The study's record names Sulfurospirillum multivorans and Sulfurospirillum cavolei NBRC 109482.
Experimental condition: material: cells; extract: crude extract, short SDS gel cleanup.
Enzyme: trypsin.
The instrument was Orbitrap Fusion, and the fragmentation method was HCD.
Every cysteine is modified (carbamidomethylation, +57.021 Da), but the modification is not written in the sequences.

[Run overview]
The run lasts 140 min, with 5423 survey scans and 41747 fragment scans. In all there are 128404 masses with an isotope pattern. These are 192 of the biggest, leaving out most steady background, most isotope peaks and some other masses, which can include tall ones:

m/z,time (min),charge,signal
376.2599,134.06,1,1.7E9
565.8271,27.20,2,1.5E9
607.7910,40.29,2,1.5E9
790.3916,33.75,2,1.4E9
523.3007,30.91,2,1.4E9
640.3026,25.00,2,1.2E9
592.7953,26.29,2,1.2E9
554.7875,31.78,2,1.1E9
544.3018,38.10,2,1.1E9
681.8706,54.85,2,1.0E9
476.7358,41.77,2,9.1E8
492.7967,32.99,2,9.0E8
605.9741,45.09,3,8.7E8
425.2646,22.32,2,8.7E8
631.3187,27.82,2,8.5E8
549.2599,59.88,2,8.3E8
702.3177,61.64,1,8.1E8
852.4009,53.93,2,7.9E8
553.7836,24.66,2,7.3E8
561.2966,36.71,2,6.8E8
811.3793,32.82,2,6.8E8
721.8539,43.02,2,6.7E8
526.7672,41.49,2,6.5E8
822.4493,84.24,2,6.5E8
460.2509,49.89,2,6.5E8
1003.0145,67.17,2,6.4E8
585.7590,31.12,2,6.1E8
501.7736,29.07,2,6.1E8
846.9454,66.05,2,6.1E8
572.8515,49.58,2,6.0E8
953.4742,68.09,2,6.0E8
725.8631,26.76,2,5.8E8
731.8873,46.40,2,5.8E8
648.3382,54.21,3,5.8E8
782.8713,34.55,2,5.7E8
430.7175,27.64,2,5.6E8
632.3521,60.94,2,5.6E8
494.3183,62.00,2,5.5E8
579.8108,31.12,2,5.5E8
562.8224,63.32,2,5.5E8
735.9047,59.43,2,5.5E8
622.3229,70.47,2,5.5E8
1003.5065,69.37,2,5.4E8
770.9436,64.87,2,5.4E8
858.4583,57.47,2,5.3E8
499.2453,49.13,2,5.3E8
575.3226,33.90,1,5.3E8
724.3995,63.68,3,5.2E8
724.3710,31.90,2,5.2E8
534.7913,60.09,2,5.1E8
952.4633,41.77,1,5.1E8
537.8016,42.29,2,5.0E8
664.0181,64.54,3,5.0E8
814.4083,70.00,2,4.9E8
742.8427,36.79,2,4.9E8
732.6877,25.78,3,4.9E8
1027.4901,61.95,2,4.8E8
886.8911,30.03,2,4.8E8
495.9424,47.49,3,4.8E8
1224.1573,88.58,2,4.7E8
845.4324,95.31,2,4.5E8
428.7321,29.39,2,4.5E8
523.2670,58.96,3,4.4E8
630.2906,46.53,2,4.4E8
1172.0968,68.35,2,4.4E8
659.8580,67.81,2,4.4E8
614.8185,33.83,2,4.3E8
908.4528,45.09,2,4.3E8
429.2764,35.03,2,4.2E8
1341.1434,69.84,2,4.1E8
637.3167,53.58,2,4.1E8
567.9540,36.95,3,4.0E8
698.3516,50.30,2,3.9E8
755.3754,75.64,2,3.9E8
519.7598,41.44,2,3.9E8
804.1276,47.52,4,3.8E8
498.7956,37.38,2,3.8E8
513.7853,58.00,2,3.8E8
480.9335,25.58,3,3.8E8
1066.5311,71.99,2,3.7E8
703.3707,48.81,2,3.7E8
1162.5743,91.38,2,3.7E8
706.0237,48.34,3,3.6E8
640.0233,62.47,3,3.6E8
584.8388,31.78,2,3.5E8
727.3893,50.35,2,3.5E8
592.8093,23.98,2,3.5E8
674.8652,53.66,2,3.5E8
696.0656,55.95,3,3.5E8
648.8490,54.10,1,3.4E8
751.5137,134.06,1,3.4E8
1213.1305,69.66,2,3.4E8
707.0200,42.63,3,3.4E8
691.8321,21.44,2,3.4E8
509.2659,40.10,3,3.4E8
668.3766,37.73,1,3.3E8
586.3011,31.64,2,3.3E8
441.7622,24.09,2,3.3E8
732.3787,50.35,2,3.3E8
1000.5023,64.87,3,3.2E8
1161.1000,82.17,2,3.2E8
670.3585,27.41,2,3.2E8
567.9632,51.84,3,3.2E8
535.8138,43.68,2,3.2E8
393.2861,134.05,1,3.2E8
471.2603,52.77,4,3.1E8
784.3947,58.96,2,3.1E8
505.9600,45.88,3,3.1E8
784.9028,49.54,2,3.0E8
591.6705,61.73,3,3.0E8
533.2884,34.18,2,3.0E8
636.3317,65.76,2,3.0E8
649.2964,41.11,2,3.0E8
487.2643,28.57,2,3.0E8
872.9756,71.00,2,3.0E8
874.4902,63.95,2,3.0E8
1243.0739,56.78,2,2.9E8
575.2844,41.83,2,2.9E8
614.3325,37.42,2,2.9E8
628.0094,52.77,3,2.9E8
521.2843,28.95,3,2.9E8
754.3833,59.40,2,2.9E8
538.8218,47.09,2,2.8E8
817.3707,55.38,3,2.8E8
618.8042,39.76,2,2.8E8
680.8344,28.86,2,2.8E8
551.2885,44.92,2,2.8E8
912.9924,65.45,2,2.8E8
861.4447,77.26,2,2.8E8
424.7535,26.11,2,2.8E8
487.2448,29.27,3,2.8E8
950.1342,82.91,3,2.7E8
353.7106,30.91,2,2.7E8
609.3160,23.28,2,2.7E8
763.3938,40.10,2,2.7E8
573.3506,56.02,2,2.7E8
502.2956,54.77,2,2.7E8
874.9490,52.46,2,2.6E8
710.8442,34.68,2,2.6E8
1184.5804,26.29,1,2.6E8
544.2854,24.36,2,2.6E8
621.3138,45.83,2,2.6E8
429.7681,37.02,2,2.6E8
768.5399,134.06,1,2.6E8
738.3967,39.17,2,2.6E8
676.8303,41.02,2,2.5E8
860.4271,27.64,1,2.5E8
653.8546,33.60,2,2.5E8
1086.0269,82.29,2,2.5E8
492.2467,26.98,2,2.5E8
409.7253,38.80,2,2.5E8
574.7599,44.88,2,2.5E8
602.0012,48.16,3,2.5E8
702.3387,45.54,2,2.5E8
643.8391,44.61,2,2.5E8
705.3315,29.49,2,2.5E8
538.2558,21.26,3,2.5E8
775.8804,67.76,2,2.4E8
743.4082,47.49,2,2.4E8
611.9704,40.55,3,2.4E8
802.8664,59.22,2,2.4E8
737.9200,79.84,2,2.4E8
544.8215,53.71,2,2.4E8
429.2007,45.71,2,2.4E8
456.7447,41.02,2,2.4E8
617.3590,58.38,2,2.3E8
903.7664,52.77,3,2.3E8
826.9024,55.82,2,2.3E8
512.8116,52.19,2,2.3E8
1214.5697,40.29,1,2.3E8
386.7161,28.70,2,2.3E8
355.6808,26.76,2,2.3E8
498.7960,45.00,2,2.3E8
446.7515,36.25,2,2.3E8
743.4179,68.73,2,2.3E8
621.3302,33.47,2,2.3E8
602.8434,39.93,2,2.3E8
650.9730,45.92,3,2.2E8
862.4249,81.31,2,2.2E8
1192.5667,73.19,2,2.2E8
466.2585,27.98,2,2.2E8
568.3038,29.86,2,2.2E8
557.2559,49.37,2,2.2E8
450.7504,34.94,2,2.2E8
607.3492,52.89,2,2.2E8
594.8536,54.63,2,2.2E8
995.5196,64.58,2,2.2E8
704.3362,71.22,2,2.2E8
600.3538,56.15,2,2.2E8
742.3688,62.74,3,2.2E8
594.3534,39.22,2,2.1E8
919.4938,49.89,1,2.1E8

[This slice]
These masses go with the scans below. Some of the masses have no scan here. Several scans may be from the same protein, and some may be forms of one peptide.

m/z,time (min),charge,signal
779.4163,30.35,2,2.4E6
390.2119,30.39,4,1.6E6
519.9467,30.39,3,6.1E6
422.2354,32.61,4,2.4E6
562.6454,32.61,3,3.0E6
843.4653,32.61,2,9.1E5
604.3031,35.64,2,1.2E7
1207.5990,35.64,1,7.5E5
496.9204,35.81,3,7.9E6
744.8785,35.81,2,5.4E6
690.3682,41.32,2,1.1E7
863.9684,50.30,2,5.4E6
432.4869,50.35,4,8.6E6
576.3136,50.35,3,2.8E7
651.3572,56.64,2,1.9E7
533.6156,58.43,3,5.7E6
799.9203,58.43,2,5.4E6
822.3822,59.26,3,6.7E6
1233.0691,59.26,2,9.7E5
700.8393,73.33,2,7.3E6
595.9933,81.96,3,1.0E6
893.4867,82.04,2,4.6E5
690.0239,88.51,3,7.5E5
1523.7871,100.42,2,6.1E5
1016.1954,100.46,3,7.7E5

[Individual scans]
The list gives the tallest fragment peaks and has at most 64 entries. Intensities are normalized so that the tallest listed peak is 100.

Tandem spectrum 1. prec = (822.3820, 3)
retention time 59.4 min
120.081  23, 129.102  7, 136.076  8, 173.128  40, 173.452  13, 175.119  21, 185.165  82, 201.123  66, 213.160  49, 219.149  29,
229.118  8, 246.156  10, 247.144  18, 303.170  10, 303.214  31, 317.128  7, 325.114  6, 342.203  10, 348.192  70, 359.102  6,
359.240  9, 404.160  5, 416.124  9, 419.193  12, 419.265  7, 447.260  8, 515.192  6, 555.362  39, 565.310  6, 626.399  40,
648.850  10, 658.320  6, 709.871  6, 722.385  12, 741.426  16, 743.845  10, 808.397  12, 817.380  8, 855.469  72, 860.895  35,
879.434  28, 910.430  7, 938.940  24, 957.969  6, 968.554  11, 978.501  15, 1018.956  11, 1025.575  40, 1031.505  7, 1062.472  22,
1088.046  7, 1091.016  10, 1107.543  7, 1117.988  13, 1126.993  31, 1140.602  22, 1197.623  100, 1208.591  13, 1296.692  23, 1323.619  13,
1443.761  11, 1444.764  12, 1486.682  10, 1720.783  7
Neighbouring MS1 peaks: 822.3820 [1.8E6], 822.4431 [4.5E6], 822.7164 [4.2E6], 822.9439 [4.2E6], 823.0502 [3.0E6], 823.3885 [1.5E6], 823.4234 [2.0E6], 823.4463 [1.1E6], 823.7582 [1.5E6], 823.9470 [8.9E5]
Best match: IVESCGVSFYDTEVANEFDKR 99%
Protein: Ribosome maturation factor RimP (rimP, A0AA86AJC7)
Annotated peaks:
ion	m/z
y1	175.12
y2	303.21
y4	565.31
y6	808.40
y7	879.43
y8	978.50
y9	1107.54
y10	1208.59
y11	1323.62
y12	1486.68
y12++	743.85
y13++	817.38
y14	1720.78
y14++	860.90
y15++	910.43
y16++	938.94
y17++	1018.96
y18++	1062.47
y19++	1126.99
b2	213.16
b3	342.20
y19-H2O++	1117.99
a2	185.17
internal-CGV	317.13
internal-SCGV	404.16
imm. F	120.08
imm. Y	136.08
Probable co-eluting peptide: TVFVGDGINDAPVLAR, 2+, precursor 822.44. Ions: b2 201.12, y2 246.16, b3 348.19, y3 359.24, b4 447.26, y5 555.36, y6 626.40, y7 741.43, y8 855.47, y9 968.55, y10 1025.58, y11 1140.60, y12 1197.62, y13 1296.69, y14 1443.76

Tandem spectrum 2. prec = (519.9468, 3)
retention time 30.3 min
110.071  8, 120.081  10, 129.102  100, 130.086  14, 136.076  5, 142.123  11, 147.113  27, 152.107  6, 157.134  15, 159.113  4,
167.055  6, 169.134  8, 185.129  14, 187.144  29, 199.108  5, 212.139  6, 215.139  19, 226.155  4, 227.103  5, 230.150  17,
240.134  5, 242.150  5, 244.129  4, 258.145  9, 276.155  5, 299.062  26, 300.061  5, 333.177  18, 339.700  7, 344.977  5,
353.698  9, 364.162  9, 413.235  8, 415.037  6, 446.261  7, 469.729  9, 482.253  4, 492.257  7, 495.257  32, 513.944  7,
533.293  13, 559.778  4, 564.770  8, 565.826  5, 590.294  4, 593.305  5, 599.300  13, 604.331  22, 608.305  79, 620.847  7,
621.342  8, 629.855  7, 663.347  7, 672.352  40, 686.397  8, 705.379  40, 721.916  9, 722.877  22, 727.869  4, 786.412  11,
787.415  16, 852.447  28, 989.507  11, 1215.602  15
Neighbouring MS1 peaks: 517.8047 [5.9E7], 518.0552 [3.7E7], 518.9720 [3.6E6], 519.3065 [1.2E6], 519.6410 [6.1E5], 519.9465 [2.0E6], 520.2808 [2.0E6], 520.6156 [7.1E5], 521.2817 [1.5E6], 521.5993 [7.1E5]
Best match: LTKPEHFTASIGEK 99%
Protein: Ribosome maturation factor RimP (rimP, A0AA86AJC7)
Annotated peaks:
ion	m/z
y1	147.11
y2	276.16
y3	333.18
y4	446.26
y5	533.29
y6	604.33
y7	705.38
y8	852.45
y9	989.51
y9++	495.26
y10++	559.78
y11	1215.60
y11++	608.31
y12++	672.35
y13++	722.88
y13+++	482.25
b2	215.14
b6++	353.70
y1-H2O	129.10
y1-NH3	130.09
y2-H2O	258.15
y11-H2O++	599.30
y12-H2O++	663.35
a2	187.14
p-H2O+++	513.94
internal-PE-CO	199.11
internal-TK-H2O	212.14
internal-KP	226.16
internal-PE	227.10
internal-TK	230.15
internal-PEH	364.16
internal-KPEH	492.26
imm. H	110.07
imm. F	120.08

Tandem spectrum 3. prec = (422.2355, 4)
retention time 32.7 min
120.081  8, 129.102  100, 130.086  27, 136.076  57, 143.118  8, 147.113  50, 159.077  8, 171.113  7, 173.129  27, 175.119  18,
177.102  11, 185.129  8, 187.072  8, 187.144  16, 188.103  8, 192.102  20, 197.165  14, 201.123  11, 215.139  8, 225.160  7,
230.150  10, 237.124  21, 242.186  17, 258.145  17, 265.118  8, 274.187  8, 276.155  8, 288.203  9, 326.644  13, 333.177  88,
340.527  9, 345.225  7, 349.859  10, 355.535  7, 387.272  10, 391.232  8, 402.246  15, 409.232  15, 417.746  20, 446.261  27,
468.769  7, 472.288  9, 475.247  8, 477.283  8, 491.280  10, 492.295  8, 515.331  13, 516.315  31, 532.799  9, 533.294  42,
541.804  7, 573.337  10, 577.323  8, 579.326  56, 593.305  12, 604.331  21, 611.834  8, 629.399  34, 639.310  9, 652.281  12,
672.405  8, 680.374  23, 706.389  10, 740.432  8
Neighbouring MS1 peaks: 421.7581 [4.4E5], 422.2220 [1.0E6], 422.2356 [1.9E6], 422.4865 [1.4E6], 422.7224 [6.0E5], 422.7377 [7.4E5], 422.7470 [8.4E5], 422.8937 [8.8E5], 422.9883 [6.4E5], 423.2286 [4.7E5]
Relative to scan 2, this peptide measures about 128.09 Da heavier. Shared peaks include scan 2's y1, y2, y3, y4, y5 and y6. Shifted by that mass, divided by the ion's charge: scan 2's b6++ to 417.75 (b7++ here).
Best match: KLTKPEHFTASIGEK 99%
Protein: Ribosome maturation factor RimP (rimP, A0AA86AJC7)
Annotated peaks:
ion	m/z
y1	147.11
y2	276.16
y3	333.18
y4	446.26
y5	533.29
y6	604.33
b2	242.19
b7++	417.75
b8++	491.28
b9++	541.80
b10++	577.32
y1-H2O	129.10
y1-NH3	130.09
y2-H2O	258.15
b2-NH3	225.16
b7-NH3++	409.23
b9-H2O++	532.80
b11-H2O++	611.83
imm. F	120.08

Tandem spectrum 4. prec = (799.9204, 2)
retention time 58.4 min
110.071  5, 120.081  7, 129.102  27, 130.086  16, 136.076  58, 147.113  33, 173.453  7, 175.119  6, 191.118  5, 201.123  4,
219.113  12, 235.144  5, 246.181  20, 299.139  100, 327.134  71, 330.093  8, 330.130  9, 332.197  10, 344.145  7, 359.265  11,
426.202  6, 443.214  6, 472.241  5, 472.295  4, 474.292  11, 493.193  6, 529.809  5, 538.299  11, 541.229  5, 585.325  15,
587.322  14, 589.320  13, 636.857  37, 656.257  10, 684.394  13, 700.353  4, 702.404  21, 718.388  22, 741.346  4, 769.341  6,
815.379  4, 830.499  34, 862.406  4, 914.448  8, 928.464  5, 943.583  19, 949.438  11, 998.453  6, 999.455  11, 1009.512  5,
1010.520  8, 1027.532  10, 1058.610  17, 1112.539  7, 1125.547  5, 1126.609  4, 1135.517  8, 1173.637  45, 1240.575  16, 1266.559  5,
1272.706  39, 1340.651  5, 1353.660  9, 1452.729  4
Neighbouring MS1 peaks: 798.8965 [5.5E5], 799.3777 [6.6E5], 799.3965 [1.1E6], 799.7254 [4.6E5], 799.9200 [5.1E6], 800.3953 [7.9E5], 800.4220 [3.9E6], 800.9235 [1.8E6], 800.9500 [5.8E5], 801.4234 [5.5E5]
Best match: YYVDDIKIDDIVK 99%
Protein: Carboxy-terminal-processing protease (prc2, A0AA86DYI4)
Annotated peaks:
ion	m/z
y1	147.11
y2	246.18
y3	359.27
y4	474.29
y5	589.32
y6	702.40
y7	830.50
y8	943.58
y8++	472.30
y9	1058.61
y9++	529.81
y10	1173.64
y10++	587.32
y11	1272.71
y11++	636.86
y12++	718.39
b2	327.13
b3	426.20
b4	541.23
b5	656.26
b6	769.34
b8	1010.52
b9	1125.55
b10	1240.58
b11	1353.66
b12	1452.73
y1-H2O	129.10
y1-NH3	130.09
y6-H2O	684.39
a2	299.14
a6	741.35
internal-VDD	330.13
internal-DDI	344.15
internal-VDDI	443.21
internal-DDIK	472.24
internal-YVDD	493.19
imm. Y	136.08

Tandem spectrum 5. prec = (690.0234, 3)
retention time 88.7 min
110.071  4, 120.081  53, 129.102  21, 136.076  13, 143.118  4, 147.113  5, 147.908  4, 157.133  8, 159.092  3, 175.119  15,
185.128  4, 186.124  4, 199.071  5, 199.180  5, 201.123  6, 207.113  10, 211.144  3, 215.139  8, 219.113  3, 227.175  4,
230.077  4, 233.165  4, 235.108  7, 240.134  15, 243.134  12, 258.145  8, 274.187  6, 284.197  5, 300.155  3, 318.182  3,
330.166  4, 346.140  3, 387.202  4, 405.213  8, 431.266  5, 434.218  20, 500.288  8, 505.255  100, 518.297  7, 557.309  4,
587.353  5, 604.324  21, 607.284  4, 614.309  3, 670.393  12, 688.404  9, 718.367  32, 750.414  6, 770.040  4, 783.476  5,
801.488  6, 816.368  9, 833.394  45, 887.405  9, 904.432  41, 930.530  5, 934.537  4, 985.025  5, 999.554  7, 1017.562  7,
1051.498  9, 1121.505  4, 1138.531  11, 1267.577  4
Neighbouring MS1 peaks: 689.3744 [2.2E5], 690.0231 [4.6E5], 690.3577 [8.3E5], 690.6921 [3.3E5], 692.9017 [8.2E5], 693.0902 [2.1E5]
Best match: EKFIGLLESFADNVACVR 99%
Protein: Ribosome maturation factor RimP (rimP, A0AA86AJC7)
Annotated peaks:
ion	m/z
y1	175.12
y2	274.19
y3	434.22
y4	505.26
y5	604.32
y6	718.37
y7	833.39
y8	904.43
y9	1051.50
y10	1138.53
y11	1267.58
b2	258.15
b3	405.21
b4	518.30
b6	688.40
b7	801.49
b8	930.53
b9	1017.56
y7-NH3	816.37
y8-NH3	887.41
y10-NH3	1121.51
b2-H2O	240.13
b3-H2O	387.20
b4-H2O	500.29
b5-H2O	557.31
b6-H2O	670.39
b7-H2O	783.48
b9-H2O	999.55
internal-LL-CO	199.18
internal-SF-CO	207.11
internal-LE-CO	215.14
internal-FA	219.11
internal-LL	227.18
internal-DN	230.08
internal-SF	235.11
internal-LE	243.13
internal-IGL	284.20
internal-FIG	318.18
internal-LES	330.17
internal-FIGL	431.27
imm. F	120.08

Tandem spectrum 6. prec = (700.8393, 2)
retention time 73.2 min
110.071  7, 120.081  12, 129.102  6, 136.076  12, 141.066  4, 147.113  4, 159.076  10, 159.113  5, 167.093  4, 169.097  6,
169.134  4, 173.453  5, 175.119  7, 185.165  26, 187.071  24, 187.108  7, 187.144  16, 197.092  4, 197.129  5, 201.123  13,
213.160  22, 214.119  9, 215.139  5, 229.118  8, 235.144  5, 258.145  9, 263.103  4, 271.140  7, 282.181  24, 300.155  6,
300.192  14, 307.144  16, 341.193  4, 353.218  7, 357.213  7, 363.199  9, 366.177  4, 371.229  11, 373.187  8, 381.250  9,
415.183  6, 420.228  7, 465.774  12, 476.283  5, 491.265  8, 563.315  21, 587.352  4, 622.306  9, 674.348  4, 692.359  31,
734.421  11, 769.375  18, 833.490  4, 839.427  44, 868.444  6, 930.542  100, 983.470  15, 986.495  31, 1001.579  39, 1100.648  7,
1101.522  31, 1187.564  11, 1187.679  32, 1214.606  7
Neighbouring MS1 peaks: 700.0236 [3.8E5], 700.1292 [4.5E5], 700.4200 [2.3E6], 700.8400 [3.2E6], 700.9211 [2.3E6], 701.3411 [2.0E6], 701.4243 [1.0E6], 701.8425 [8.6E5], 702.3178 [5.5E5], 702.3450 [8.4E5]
Best match: GELDFFESLSTR 99%
Protein: Phosphoserine phosphatase (serB, A0AA86AJ95)
Annotated peaks:
ion	m/z
y1	175.12
y3	363.20
y4	476.28
y5	563.32
y6	692.36
y7	839.43
y8	986.50
y9	1101.52
y10	1214.61
b2	187.07
b3	300.16
b4	415.18
y6-H2O	674.35
a2	159.08
imm. F	120.08
Probable co-eluting peptide: VLSVAPVFAEVIR, 2+, precursor 700.42. Ions: b2 213.16, b3 300.19, y5 587.35, y6 734.42, y7 833.49, y8 930.54, y9 1001.58, y10 1100.65, y11 1187.68

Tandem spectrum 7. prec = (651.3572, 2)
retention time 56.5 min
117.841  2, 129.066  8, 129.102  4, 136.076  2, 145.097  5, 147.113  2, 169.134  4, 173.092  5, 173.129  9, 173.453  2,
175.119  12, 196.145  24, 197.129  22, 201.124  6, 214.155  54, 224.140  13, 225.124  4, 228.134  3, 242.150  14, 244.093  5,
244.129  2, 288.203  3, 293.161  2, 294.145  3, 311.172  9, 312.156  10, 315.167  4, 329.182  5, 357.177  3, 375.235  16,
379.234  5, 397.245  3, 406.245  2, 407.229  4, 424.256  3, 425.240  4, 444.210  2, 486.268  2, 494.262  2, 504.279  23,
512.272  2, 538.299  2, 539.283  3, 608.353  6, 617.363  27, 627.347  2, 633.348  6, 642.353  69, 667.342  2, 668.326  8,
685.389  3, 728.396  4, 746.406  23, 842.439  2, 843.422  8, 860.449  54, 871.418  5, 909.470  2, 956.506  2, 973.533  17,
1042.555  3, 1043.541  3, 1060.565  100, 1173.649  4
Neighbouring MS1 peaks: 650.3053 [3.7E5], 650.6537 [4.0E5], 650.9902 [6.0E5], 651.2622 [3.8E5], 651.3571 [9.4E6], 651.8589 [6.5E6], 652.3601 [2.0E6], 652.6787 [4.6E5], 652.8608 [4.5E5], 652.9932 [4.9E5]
Best match: QISLNEIESIR 99%
Protein: Ribosome maturation factor RimP (rimP, A0AA86AJC7)
Annotated peaks:
ion	m/z
y1	175.12
y2	288.20
y3	375.24
y4	504.28
y5	617.36
y6	746.41
y7	860.45
y8	973.53
y9	1060.57
y10	1173.65
b2	242.15
b3	329.18
y4-H2O	486.27
y6-H2O	728.40
y7-H2O	842.44
y7-NH3	843.42
y8-NH3	956.51
y9-H2O	1042.56
y9-NH3	1043.54
b2-H2O	224.14
b2-NH3	225.12
b3-H2O	311.17
b3-NH3	312.16
b4-H2O	424.26
b4-NH3	425.24
b5-H2O	538.30
b5-NH3	539.28
b6-H2O	667.34
b6-NH3	668.33
b8-H2O	909.47
a2	214.16
p-H2O++	642.35
internal-IS-CO	173.13
internal-IS	201.12
internal-LN	228.13
internal-NE	244.09
internal-SLN	315.17
internal-LNE	357.18
internal-SLNE	444.21

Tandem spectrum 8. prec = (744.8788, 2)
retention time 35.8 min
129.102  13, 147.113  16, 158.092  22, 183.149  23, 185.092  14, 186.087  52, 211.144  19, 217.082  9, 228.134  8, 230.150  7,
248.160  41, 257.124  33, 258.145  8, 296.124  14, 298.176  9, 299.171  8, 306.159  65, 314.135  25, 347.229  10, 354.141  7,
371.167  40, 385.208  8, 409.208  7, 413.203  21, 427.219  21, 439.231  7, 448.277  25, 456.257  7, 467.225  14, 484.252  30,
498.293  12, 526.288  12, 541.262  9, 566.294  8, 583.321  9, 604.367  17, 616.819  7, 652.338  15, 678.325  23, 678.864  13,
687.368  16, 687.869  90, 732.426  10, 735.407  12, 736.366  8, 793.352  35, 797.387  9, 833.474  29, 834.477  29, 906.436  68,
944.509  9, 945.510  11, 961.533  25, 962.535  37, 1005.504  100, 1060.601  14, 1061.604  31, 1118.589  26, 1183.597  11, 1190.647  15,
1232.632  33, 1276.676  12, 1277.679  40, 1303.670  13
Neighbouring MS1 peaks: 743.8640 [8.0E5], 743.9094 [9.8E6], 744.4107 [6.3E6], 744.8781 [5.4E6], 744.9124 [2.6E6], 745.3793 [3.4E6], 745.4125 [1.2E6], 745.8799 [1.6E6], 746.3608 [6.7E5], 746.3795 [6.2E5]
Best match: NAANIVIDEKDMR 99%
Protein: Phosphoserine phosphatase (serB, A0AA86AJ95)
Annotated peaks:
ion	m/z
y2	306.16
y5	678.33
y6	793.35
y7	906.44
y8	1005.50
y9	1118.59
y10	1232.63
y10++	616.82
y11	1303.67
y11++	652.34
b2	186.09
b3	257.12
b4	371.17
b5	484.25
b6	583.32
b11	1183.60
b4-NH3	354.14
b5-NH3	467.23
b6-NH3	566.29
a2	158.09
a5	456.26
p-NH3++	736.37
internal-NI	228.13
internal-EK-CO	230.15
internal-EK	258.15
internal-ANI	299.17
Probable co-eluting peptide: LPSEVQTQGVTVTK, 2+, precursor 743.91. Ions: y1 147.11, b2 211.14, y2 248.16, b3 298.18, y3 347.23, b4 427.22, y4 448.28, b5 526.29, y6 604.37, y7 732.43, y8 833.47, y9 961.53, y10 1060.60, y12 1276.68

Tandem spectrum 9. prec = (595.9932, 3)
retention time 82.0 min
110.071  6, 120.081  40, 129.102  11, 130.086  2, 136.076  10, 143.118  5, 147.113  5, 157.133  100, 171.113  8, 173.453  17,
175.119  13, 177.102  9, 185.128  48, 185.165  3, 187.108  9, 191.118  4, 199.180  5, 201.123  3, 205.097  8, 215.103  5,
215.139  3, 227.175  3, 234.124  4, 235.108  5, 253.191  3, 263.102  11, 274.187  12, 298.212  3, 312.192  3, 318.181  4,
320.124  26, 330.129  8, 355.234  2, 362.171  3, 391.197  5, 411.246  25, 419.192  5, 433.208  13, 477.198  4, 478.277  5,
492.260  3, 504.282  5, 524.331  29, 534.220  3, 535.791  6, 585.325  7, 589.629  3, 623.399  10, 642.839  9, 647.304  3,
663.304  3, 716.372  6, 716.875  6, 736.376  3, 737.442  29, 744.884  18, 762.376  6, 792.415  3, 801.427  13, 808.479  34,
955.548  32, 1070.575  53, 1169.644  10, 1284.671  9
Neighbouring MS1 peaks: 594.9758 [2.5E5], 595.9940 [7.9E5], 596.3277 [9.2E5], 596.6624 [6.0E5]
Best match: AILGFDVDFANVLHVR 99%
Protein: Phosphoserine phosphatase (serB, A0AA86AJ95)
Annotated peaks:
ion	m/z
y1	175.12
y2	274.19
y3	411.25
y4	524.33
y5	623.40
y6	737.44
y7	808.48
y8	955.55
y8++	478.28
y9	1070.58
y9++	535.79
y10	1169.64
y10++	585.33
y11	1284.67
y11++	642.84
y12++	716.37
y13++	744.88
y14++	801.43
b2	185.13
b3	298.21
b4	355.23
y13-NH3++	736.38
y14-H2O++	792.42
a2	157.13
internal-LG-CO	143.12
internal-LG	171.11
internal-GF-CO	177.10
internal-DV-CO	187.11
internal-IL-CO	199.18
internal-GF	205.10
internal-DV	215.10
internal-IL	227.18
internal-FD-CO	235.11
internal-FD	263.10
internal-LGF	318.18
internal-GFD	320.12
internal-DVD	330.13
internal-FDV	362.17
internal-GFDV	419.19
internal-LGFD	433.21
internal-FDVD	477.20
imm. H	110.07
imm. F	120.08
y12++ iso1	716.88

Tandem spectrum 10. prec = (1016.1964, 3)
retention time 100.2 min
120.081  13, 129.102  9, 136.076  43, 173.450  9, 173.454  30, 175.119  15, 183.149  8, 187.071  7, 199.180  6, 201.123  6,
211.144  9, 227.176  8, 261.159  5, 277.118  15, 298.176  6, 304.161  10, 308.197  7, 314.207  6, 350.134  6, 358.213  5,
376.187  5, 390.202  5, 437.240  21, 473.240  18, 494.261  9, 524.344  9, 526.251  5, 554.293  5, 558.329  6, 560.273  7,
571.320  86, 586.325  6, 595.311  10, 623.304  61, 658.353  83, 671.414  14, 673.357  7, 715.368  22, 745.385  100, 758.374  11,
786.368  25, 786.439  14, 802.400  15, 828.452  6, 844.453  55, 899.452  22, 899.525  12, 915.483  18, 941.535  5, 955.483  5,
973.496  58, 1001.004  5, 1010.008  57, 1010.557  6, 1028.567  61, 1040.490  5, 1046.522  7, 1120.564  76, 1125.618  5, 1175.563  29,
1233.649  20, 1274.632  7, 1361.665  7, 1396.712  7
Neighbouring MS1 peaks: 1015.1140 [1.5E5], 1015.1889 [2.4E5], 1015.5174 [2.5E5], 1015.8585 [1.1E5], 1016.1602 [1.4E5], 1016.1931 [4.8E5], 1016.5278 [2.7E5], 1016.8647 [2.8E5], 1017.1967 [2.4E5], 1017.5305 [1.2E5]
Best match: ILSPIFDLEPPLEGEYLFEVSSPGIER 99%
Protein: Ribosome maturation factor RimP (rimP, A0AA86AJC7)
Annotated peaks:
ion	m/z
y1	175.12
y2	304.16
y5	571.32
y6	658.35
y7	745.39
y8	844.45
y9	973.50
y10	1120.56
y11	1233.65
y12	1396.71
y18++	1010.01
b2	227.18
b3	314.21
b5	524.34
b6	671.41
b7	786.44
b8	899.53
b9	1028.57
b10	1125.62
y5-NH3	554.29
y9-H2O	955.48
y18-H2O++	1001.00
b9-H2O	1010.56
a2	199.18
internal-PI-CO	183.15
internal-EG	187.07
internal-LS	201.12
internal-PI	211.14
internal-IF	261.16
internal-FE	277.12
internal-LSP	298.18
internal-PPL	308.20
internal-GEY	350.13
internal-PIF	358.21
internal-IFD	376.19
internal-LFE	390.20
internal-LEPP	437.24
internal-PIFD	473.24
internal-PPLEG	494.26
internal-PLEGE	526.25
internal-PIFDL	586.33
internal-PPLEGE	623.30
internal-PIFDLE	715.37
imm. F	120.08
imm. Y	136.08

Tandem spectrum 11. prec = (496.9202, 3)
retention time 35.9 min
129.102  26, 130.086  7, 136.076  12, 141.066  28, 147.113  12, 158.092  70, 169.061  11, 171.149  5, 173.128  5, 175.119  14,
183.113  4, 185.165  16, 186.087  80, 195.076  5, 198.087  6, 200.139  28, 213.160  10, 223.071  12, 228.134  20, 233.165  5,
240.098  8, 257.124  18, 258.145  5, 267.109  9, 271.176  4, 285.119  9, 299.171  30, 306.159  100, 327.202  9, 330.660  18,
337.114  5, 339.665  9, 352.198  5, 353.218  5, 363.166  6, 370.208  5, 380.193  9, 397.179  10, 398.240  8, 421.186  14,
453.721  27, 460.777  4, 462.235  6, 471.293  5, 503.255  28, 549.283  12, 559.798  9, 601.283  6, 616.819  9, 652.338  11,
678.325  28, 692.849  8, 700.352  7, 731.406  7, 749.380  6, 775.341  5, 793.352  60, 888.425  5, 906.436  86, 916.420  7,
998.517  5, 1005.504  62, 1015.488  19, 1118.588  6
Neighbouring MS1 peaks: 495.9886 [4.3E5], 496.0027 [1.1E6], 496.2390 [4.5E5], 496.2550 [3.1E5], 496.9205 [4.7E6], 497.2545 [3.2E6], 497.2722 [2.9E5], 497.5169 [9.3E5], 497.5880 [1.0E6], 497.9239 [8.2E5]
The same neutral mass as scan 8, at another charge and at about the same time. Shared peaks include that scan's y2, y5, y6, y7, y8, y9, y10++ and y11++.
Best match: NAANIVIDEKDMR 99%
Protein: Phosphoserine phosphatase (serB, A0AA86AJ95)
Annotated peaks:
ion	m/z
y1	175.12
y2	306.16
y3	421.19
y4	549.28
y5	678.33
y5++	339.67
y6	793.35
y6++	397.18
y7	906.44
y7++	453.72
y8	1005.50
y8++	503.26
y9	1118.59
y9++	559.80
y10++	616.82
y11++	652.34
b2	186.09
b3	257.12
y5-H2O++	330.66
y6-H2O	775.34
y7-H2O	888.43
b2-NH3	169.06
b3-NH3	240.10
a2	158.09
internal-IV-CO	185.17
internal-NI-CO	200.14
internal-IV	213.16
internal-NI	228.13
internal-EK	258.15
internal-ANI	299.17
internal-NIV	327.20
internal-AANI	370.21
internal-ANIV	398.24

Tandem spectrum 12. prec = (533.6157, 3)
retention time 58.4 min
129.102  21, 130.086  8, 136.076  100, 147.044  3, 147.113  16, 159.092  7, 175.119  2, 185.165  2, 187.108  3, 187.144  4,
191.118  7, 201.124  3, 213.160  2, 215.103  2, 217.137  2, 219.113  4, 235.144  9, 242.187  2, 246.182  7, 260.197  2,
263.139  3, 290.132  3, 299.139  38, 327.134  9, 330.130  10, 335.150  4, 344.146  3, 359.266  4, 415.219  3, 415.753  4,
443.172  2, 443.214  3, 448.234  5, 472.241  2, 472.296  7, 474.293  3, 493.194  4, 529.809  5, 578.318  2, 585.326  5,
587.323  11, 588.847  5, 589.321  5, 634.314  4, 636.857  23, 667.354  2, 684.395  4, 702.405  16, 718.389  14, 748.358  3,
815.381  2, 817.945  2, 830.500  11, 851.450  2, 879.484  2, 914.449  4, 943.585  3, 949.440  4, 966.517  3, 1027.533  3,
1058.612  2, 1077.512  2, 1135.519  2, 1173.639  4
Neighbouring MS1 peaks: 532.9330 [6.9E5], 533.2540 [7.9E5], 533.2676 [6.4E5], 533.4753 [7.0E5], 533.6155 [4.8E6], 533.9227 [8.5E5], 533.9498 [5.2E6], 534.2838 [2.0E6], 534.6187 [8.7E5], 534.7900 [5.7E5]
The same neutral mass as scan 4, at another charge and at about the same time. Shared peaks include scan 4's y8, y8++, y9, y9++, y10, y10++, y11++ and y12++.
Best match: YYVDDIKIDDIVK 99%
Protein: Carboxy-terminal-processing protease (prc2, A0AA86DYI4)
Annotated peaks:
ion	m/z
y1	147.11
y2	246.18
y3	359.27
y4	474.29
y5	589.32
y6	702.41
y7	830.50
y7++	415.75
y8	943.59
y8++	472.30
y9	1058.61
y9++	529.81
y10	1173.64
y10++	587.32
y11++	636.86
y12++	718.39
b2	327.13
y1-H2O	129.10
y1-NH3	130.09
y6-H2O	684.40
y10-H2O++	578.32
a2	299.14
internal-IV-CO	185.17
internal-VD-CO	187.11
internal-IV	213.16
internal-VD	215.10
internal-YV-CO	235.14
internal-IK	242.19
internal-YV	263.14
internal-VDD	330.13
internal-DDI	344.15
internal-VDDI	443.21
internal-DDIK	472.24
internal-YVDD	493.19
imm. Y	136.08

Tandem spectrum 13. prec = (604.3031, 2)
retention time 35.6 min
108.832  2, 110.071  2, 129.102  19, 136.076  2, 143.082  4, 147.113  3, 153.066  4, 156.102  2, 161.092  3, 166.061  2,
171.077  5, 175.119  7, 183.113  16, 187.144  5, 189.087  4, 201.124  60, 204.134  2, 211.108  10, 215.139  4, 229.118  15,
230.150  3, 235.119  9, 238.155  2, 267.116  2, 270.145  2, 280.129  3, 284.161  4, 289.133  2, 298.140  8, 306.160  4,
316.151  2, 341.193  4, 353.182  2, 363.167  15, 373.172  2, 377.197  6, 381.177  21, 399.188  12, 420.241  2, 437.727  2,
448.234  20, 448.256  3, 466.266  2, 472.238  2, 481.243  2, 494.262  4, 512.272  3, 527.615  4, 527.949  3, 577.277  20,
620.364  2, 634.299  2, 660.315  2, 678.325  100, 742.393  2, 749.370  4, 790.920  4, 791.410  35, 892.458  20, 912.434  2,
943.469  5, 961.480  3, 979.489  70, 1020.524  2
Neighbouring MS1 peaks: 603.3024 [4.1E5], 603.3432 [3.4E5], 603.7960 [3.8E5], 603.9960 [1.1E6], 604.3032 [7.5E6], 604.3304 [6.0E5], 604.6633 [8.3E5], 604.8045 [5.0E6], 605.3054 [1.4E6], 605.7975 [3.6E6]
Best match: EVSTITEAAMR 99%
Protein: Phosphoserine phosphatase (serB, A0AA86AJ95)
Annotated peaks:
ion	m/z
y1	175.12
y2	306.16
y3	377.20
y4	448.23
y5	577.28
y6	678.33
y7	791.41
y8	892.46
y9	979.49
b2	229.12
b3	316.15
y2-NH3	289.13
y6-H2O	660.32
y8-H2O++	437.73
y9-H2O	961.48
y9-H2O++	481.24
b2-H2O	211.11
b3-H2O	298.14
b4-H2O	399.19
b5-H2O	512.27
a2	201.12
internal-AA	143.08
internal-ST-CO	161.09
internal-ST-H2O	171.08
internal-TI-CO	187.14
internal-ST	189.09
internal-TI	215.14
internal-TEAA	373.17

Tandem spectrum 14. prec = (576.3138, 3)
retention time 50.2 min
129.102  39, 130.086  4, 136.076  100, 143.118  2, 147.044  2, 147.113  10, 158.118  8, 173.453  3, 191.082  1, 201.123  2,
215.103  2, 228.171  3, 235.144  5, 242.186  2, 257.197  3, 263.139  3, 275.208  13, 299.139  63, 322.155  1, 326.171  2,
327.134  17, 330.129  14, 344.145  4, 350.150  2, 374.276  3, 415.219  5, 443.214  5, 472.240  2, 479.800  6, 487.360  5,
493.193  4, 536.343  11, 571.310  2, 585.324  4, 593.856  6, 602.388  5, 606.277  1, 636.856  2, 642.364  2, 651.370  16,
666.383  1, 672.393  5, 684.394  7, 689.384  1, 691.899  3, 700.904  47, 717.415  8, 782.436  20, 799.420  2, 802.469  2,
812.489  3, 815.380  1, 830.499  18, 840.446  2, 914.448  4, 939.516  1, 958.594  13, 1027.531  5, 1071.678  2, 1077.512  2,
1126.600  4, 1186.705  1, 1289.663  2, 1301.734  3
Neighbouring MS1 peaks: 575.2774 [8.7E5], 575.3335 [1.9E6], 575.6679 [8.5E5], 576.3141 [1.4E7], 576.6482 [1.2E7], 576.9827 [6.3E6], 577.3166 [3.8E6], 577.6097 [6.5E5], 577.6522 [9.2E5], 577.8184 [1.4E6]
Compared with scan 4, this peptide measures about 128.09 Da heavier. The peaks in common include scan 4's b2 and y1. Shifted by that mass: scan 4's y2 to 374.28 (y3 here), y3 to 487.36 (y4 here), y4 to 602.39 (y5 here), y5 to 717.42 (y6 here), y6 to 830.50 (y7 here).
Best match: YYVDDIKIDDIVKK 99%
Protein: Carboxy-terminal-processing protease (prc2, A0AA86DYI4)
Annotated peaks:
ion	m/z
y1	147.11
y2	275.21
y3	374.28
y4	487.36
y5	602.39
y6	717.42
y7	830.50
y8	958.59
y8++	479.80
y9	1071.68
y9++	536.34
y10	1186.71
y10++	593.86
y11	1301.73
y11++	651.37
y12++	700.90
y13++	782.44
b2	327.13
y1-H2O	129.10
y1-NH3	130.09
y2-H2O	257.20
y7-H2O	812.49
y11-H2O++	642.36
y12-H2O++	691.90
a2	299.14
internal-VD	215.10
internal-VK	228.17
internal-YV-CO	235.14
internal-IK	242.19
internal-YV	263.14
internal-VDD	330.13
internal-DDI	344.15
internal-VDDI	443.21
internal-DDIK	472.24
internal-YVDD	493.19
imm. Y	136.08

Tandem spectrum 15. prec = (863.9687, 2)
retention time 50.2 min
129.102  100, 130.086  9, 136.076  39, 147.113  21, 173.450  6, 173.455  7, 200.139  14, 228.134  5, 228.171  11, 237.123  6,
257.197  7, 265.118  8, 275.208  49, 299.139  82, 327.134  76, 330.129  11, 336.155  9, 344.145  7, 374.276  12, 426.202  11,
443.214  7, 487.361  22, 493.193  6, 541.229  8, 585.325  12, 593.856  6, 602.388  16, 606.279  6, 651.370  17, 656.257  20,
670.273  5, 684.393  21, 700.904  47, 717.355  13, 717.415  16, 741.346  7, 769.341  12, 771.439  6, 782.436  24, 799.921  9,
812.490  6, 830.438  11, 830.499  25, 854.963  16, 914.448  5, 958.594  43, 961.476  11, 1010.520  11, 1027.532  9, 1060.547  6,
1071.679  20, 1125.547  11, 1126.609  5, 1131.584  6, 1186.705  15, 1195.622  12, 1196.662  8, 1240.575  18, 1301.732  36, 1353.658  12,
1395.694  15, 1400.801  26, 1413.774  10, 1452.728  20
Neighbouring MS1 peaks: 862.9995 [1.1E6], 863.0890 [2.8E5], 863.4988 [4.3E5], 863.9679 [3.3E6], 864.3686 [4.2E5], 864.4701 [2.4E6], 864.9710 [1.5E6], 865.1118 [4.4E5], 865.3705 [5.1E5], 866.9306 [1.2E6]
The same neutral mass as scan 14, at another charge and at about the same time. The peaks in common include that scan's y8, y9, y10, y10++, y11, y11++, y12++ and y13++.
Best match: YYVDDIKIDDIVKK 99%
Protein: Carboxy-terminal-processing protease (prc2, A0AA86DYI4)
Annotated peaks:
ion	m/z
y1	147.11
y2	275.21
y3	374.28
y4	487.36
y5	602.39
y6	717.42
y7	830.50
y8	958.59
y9	1071.68
y10	1186.71
y10++	593.86
y11	1301.73
y11++	651.37
y12	1400.80
y12++	700.90
y13++	782.44
b2	327.13
b3	426.20
b4	541.23
b5	656.26
b6	769.34
b8	1010.52
b9	1125.55
b10	1240.58
b11	1353.66
b12	1452.73
y1-H2O	129.10
y1-NH3	130.09
y2-H2O	257.20
y7-H2O	812.49
a2	299.14
a6	741.35
p-H2O++	854.96
internal-VK	228.17
internal-VDD	330.13
internal-DDI	344.15
internal-VDDI	443.21
internal-YVDD	493.19
imm. Y	136.08

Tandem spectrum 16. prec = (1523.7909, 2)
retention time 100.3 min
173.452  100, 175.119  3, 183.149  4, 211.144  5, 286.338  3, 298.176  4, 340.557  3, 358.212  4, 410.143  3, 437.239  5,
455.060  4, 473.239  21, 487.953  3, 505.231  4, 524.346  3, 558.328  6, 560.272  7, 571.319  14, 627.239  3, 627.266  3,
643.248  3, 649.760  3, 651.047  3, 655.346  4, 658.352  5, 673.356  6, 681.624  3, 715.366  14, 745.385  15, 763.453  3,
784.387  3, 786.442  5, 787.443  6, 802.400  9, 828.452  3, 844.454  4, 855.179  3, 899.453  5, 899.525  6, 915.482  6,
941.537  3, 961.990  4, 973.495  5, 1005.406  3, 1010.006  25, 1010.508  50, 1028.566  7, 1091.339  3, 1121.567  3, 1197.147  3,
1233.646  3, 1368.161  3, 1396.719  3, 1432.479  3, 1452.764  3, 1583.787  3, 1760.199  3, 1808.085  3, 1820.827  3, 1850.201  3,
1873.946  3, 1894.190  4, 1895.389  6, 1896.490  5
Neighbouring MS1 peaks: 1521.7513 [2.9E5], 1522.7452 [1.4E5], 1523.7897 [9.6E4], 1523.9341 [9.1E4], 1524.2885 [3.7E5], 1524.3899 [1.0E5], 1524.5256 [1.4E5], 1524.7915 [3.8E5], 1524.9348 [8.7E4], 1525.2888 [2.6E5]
Same neutral mass as scan 10, in a different charge state and at about the same time. The peaks in common include that scan's y5, y6, y7, y8, y9, y11, y12 and y18++.
Best match: ILSPIFDLEPPLEGEYLFEVSSPGIER 90%
Protein: Ribosome maturation factor RimP (rimP, A0AA86AJC7)
Annotated peaks:
ion	m/z
y1	175.12
y5	571.32
y6	658.35
y7	745.39
y8	844.45
y9	973.50
y11	1233.65
y12	1396.72
y18++	1010.01
b5	524.35
b7	786.44
b8	899.53
b9	1028.57
internal-LSP	298.18
internal-PIF	358.21
internal-LEPP	437.24
internal-PIFD	473.24
internal-FDLE	505.23
internal-PIFDLE	715.37
y18++ iso1	1010.51

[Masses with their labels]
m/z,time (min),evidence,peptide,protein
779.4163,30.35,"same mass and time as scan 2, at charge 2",LTKPEHFTASIGEK,rimP
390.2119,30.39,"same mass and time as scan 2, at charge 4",LTKPEHFTASIGEK,rimP
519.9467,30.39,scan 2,LTKPEHFTASIGEK,rimP
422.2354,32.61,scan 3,KLTKPEHFTASIGEK,rimP
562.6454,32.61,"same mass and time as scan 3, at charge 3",KLTKPEHFTASIGEK,rimP
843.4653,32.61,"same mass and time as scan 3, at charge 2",KLTKPEHFTASIGEK,rimP
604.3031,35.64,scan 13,EVSTITEAAMR,serB
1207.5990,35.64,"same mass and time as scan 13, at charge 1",EVSTITEAAMR,serB
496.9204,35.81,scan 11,NAANIVIDEKDMR,serB
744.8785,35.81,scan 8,NAANIVIDEKDMR,serB
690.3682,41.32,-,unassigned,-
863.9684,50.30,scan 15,YYVDDIKIDDIVKK,prc2
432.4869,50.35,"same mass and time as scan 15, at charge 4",YYVDDIKIDDIVKK,prc2
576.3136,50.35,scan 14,YYVDDIKIDDIVKK,prc2
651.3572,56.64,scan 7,QISLNEIESIR,rimP
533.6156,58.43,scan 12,YYVDDIKIDDIVK,prc2
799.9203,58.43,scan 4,YYVDDIKIDDIVK,prc2
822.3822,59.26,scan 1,IVESCGVSFYDTEVANEFDKR,rimP
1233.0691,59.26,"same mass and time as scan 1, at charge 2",IVESCGVSFYDTEVANEFDKR,rimP
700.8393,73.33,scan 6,GELDFFESLSTR,serB
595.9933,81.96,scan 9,AILGFDVDFANVLHVR,serB
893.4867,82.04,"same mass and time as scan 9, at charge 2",AILGFDVDFANVLHVR,serB
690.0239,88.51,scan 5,EKFIGLLESFADNVACVR,rimP
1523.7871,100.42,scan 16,ILSPIFDLEPPLEGEYLFEVSSPGIER,rimP
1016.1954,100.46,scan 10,ILSPIFDLEPPLEGEYLFEVSSPGIER,rimP

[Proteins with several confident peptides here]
- Scans 1, 2, 3, 5, 7, 10 and 16: 6 peptides of Ribosome maturation factor RimP (rimP, A0AA86AJC7). These scans cover residues 10-30, 53-94, 103-120 and 127-137 of its 142 residues.
- Scans 4, 12, 14 and 15: 2 peptides of Carboxy-terminal-processing protease (prc2, A0AA86DYI4). These scans cover residues 55-68 of its 443 residues.
- Scans 6, 8, 9, 11 and 13: 4 peptides of Phosphoserine phosphatase (serB, A0AA86AJ95). These scans cover residues 30-52, 107-122 and 188-200 of its 206 residues.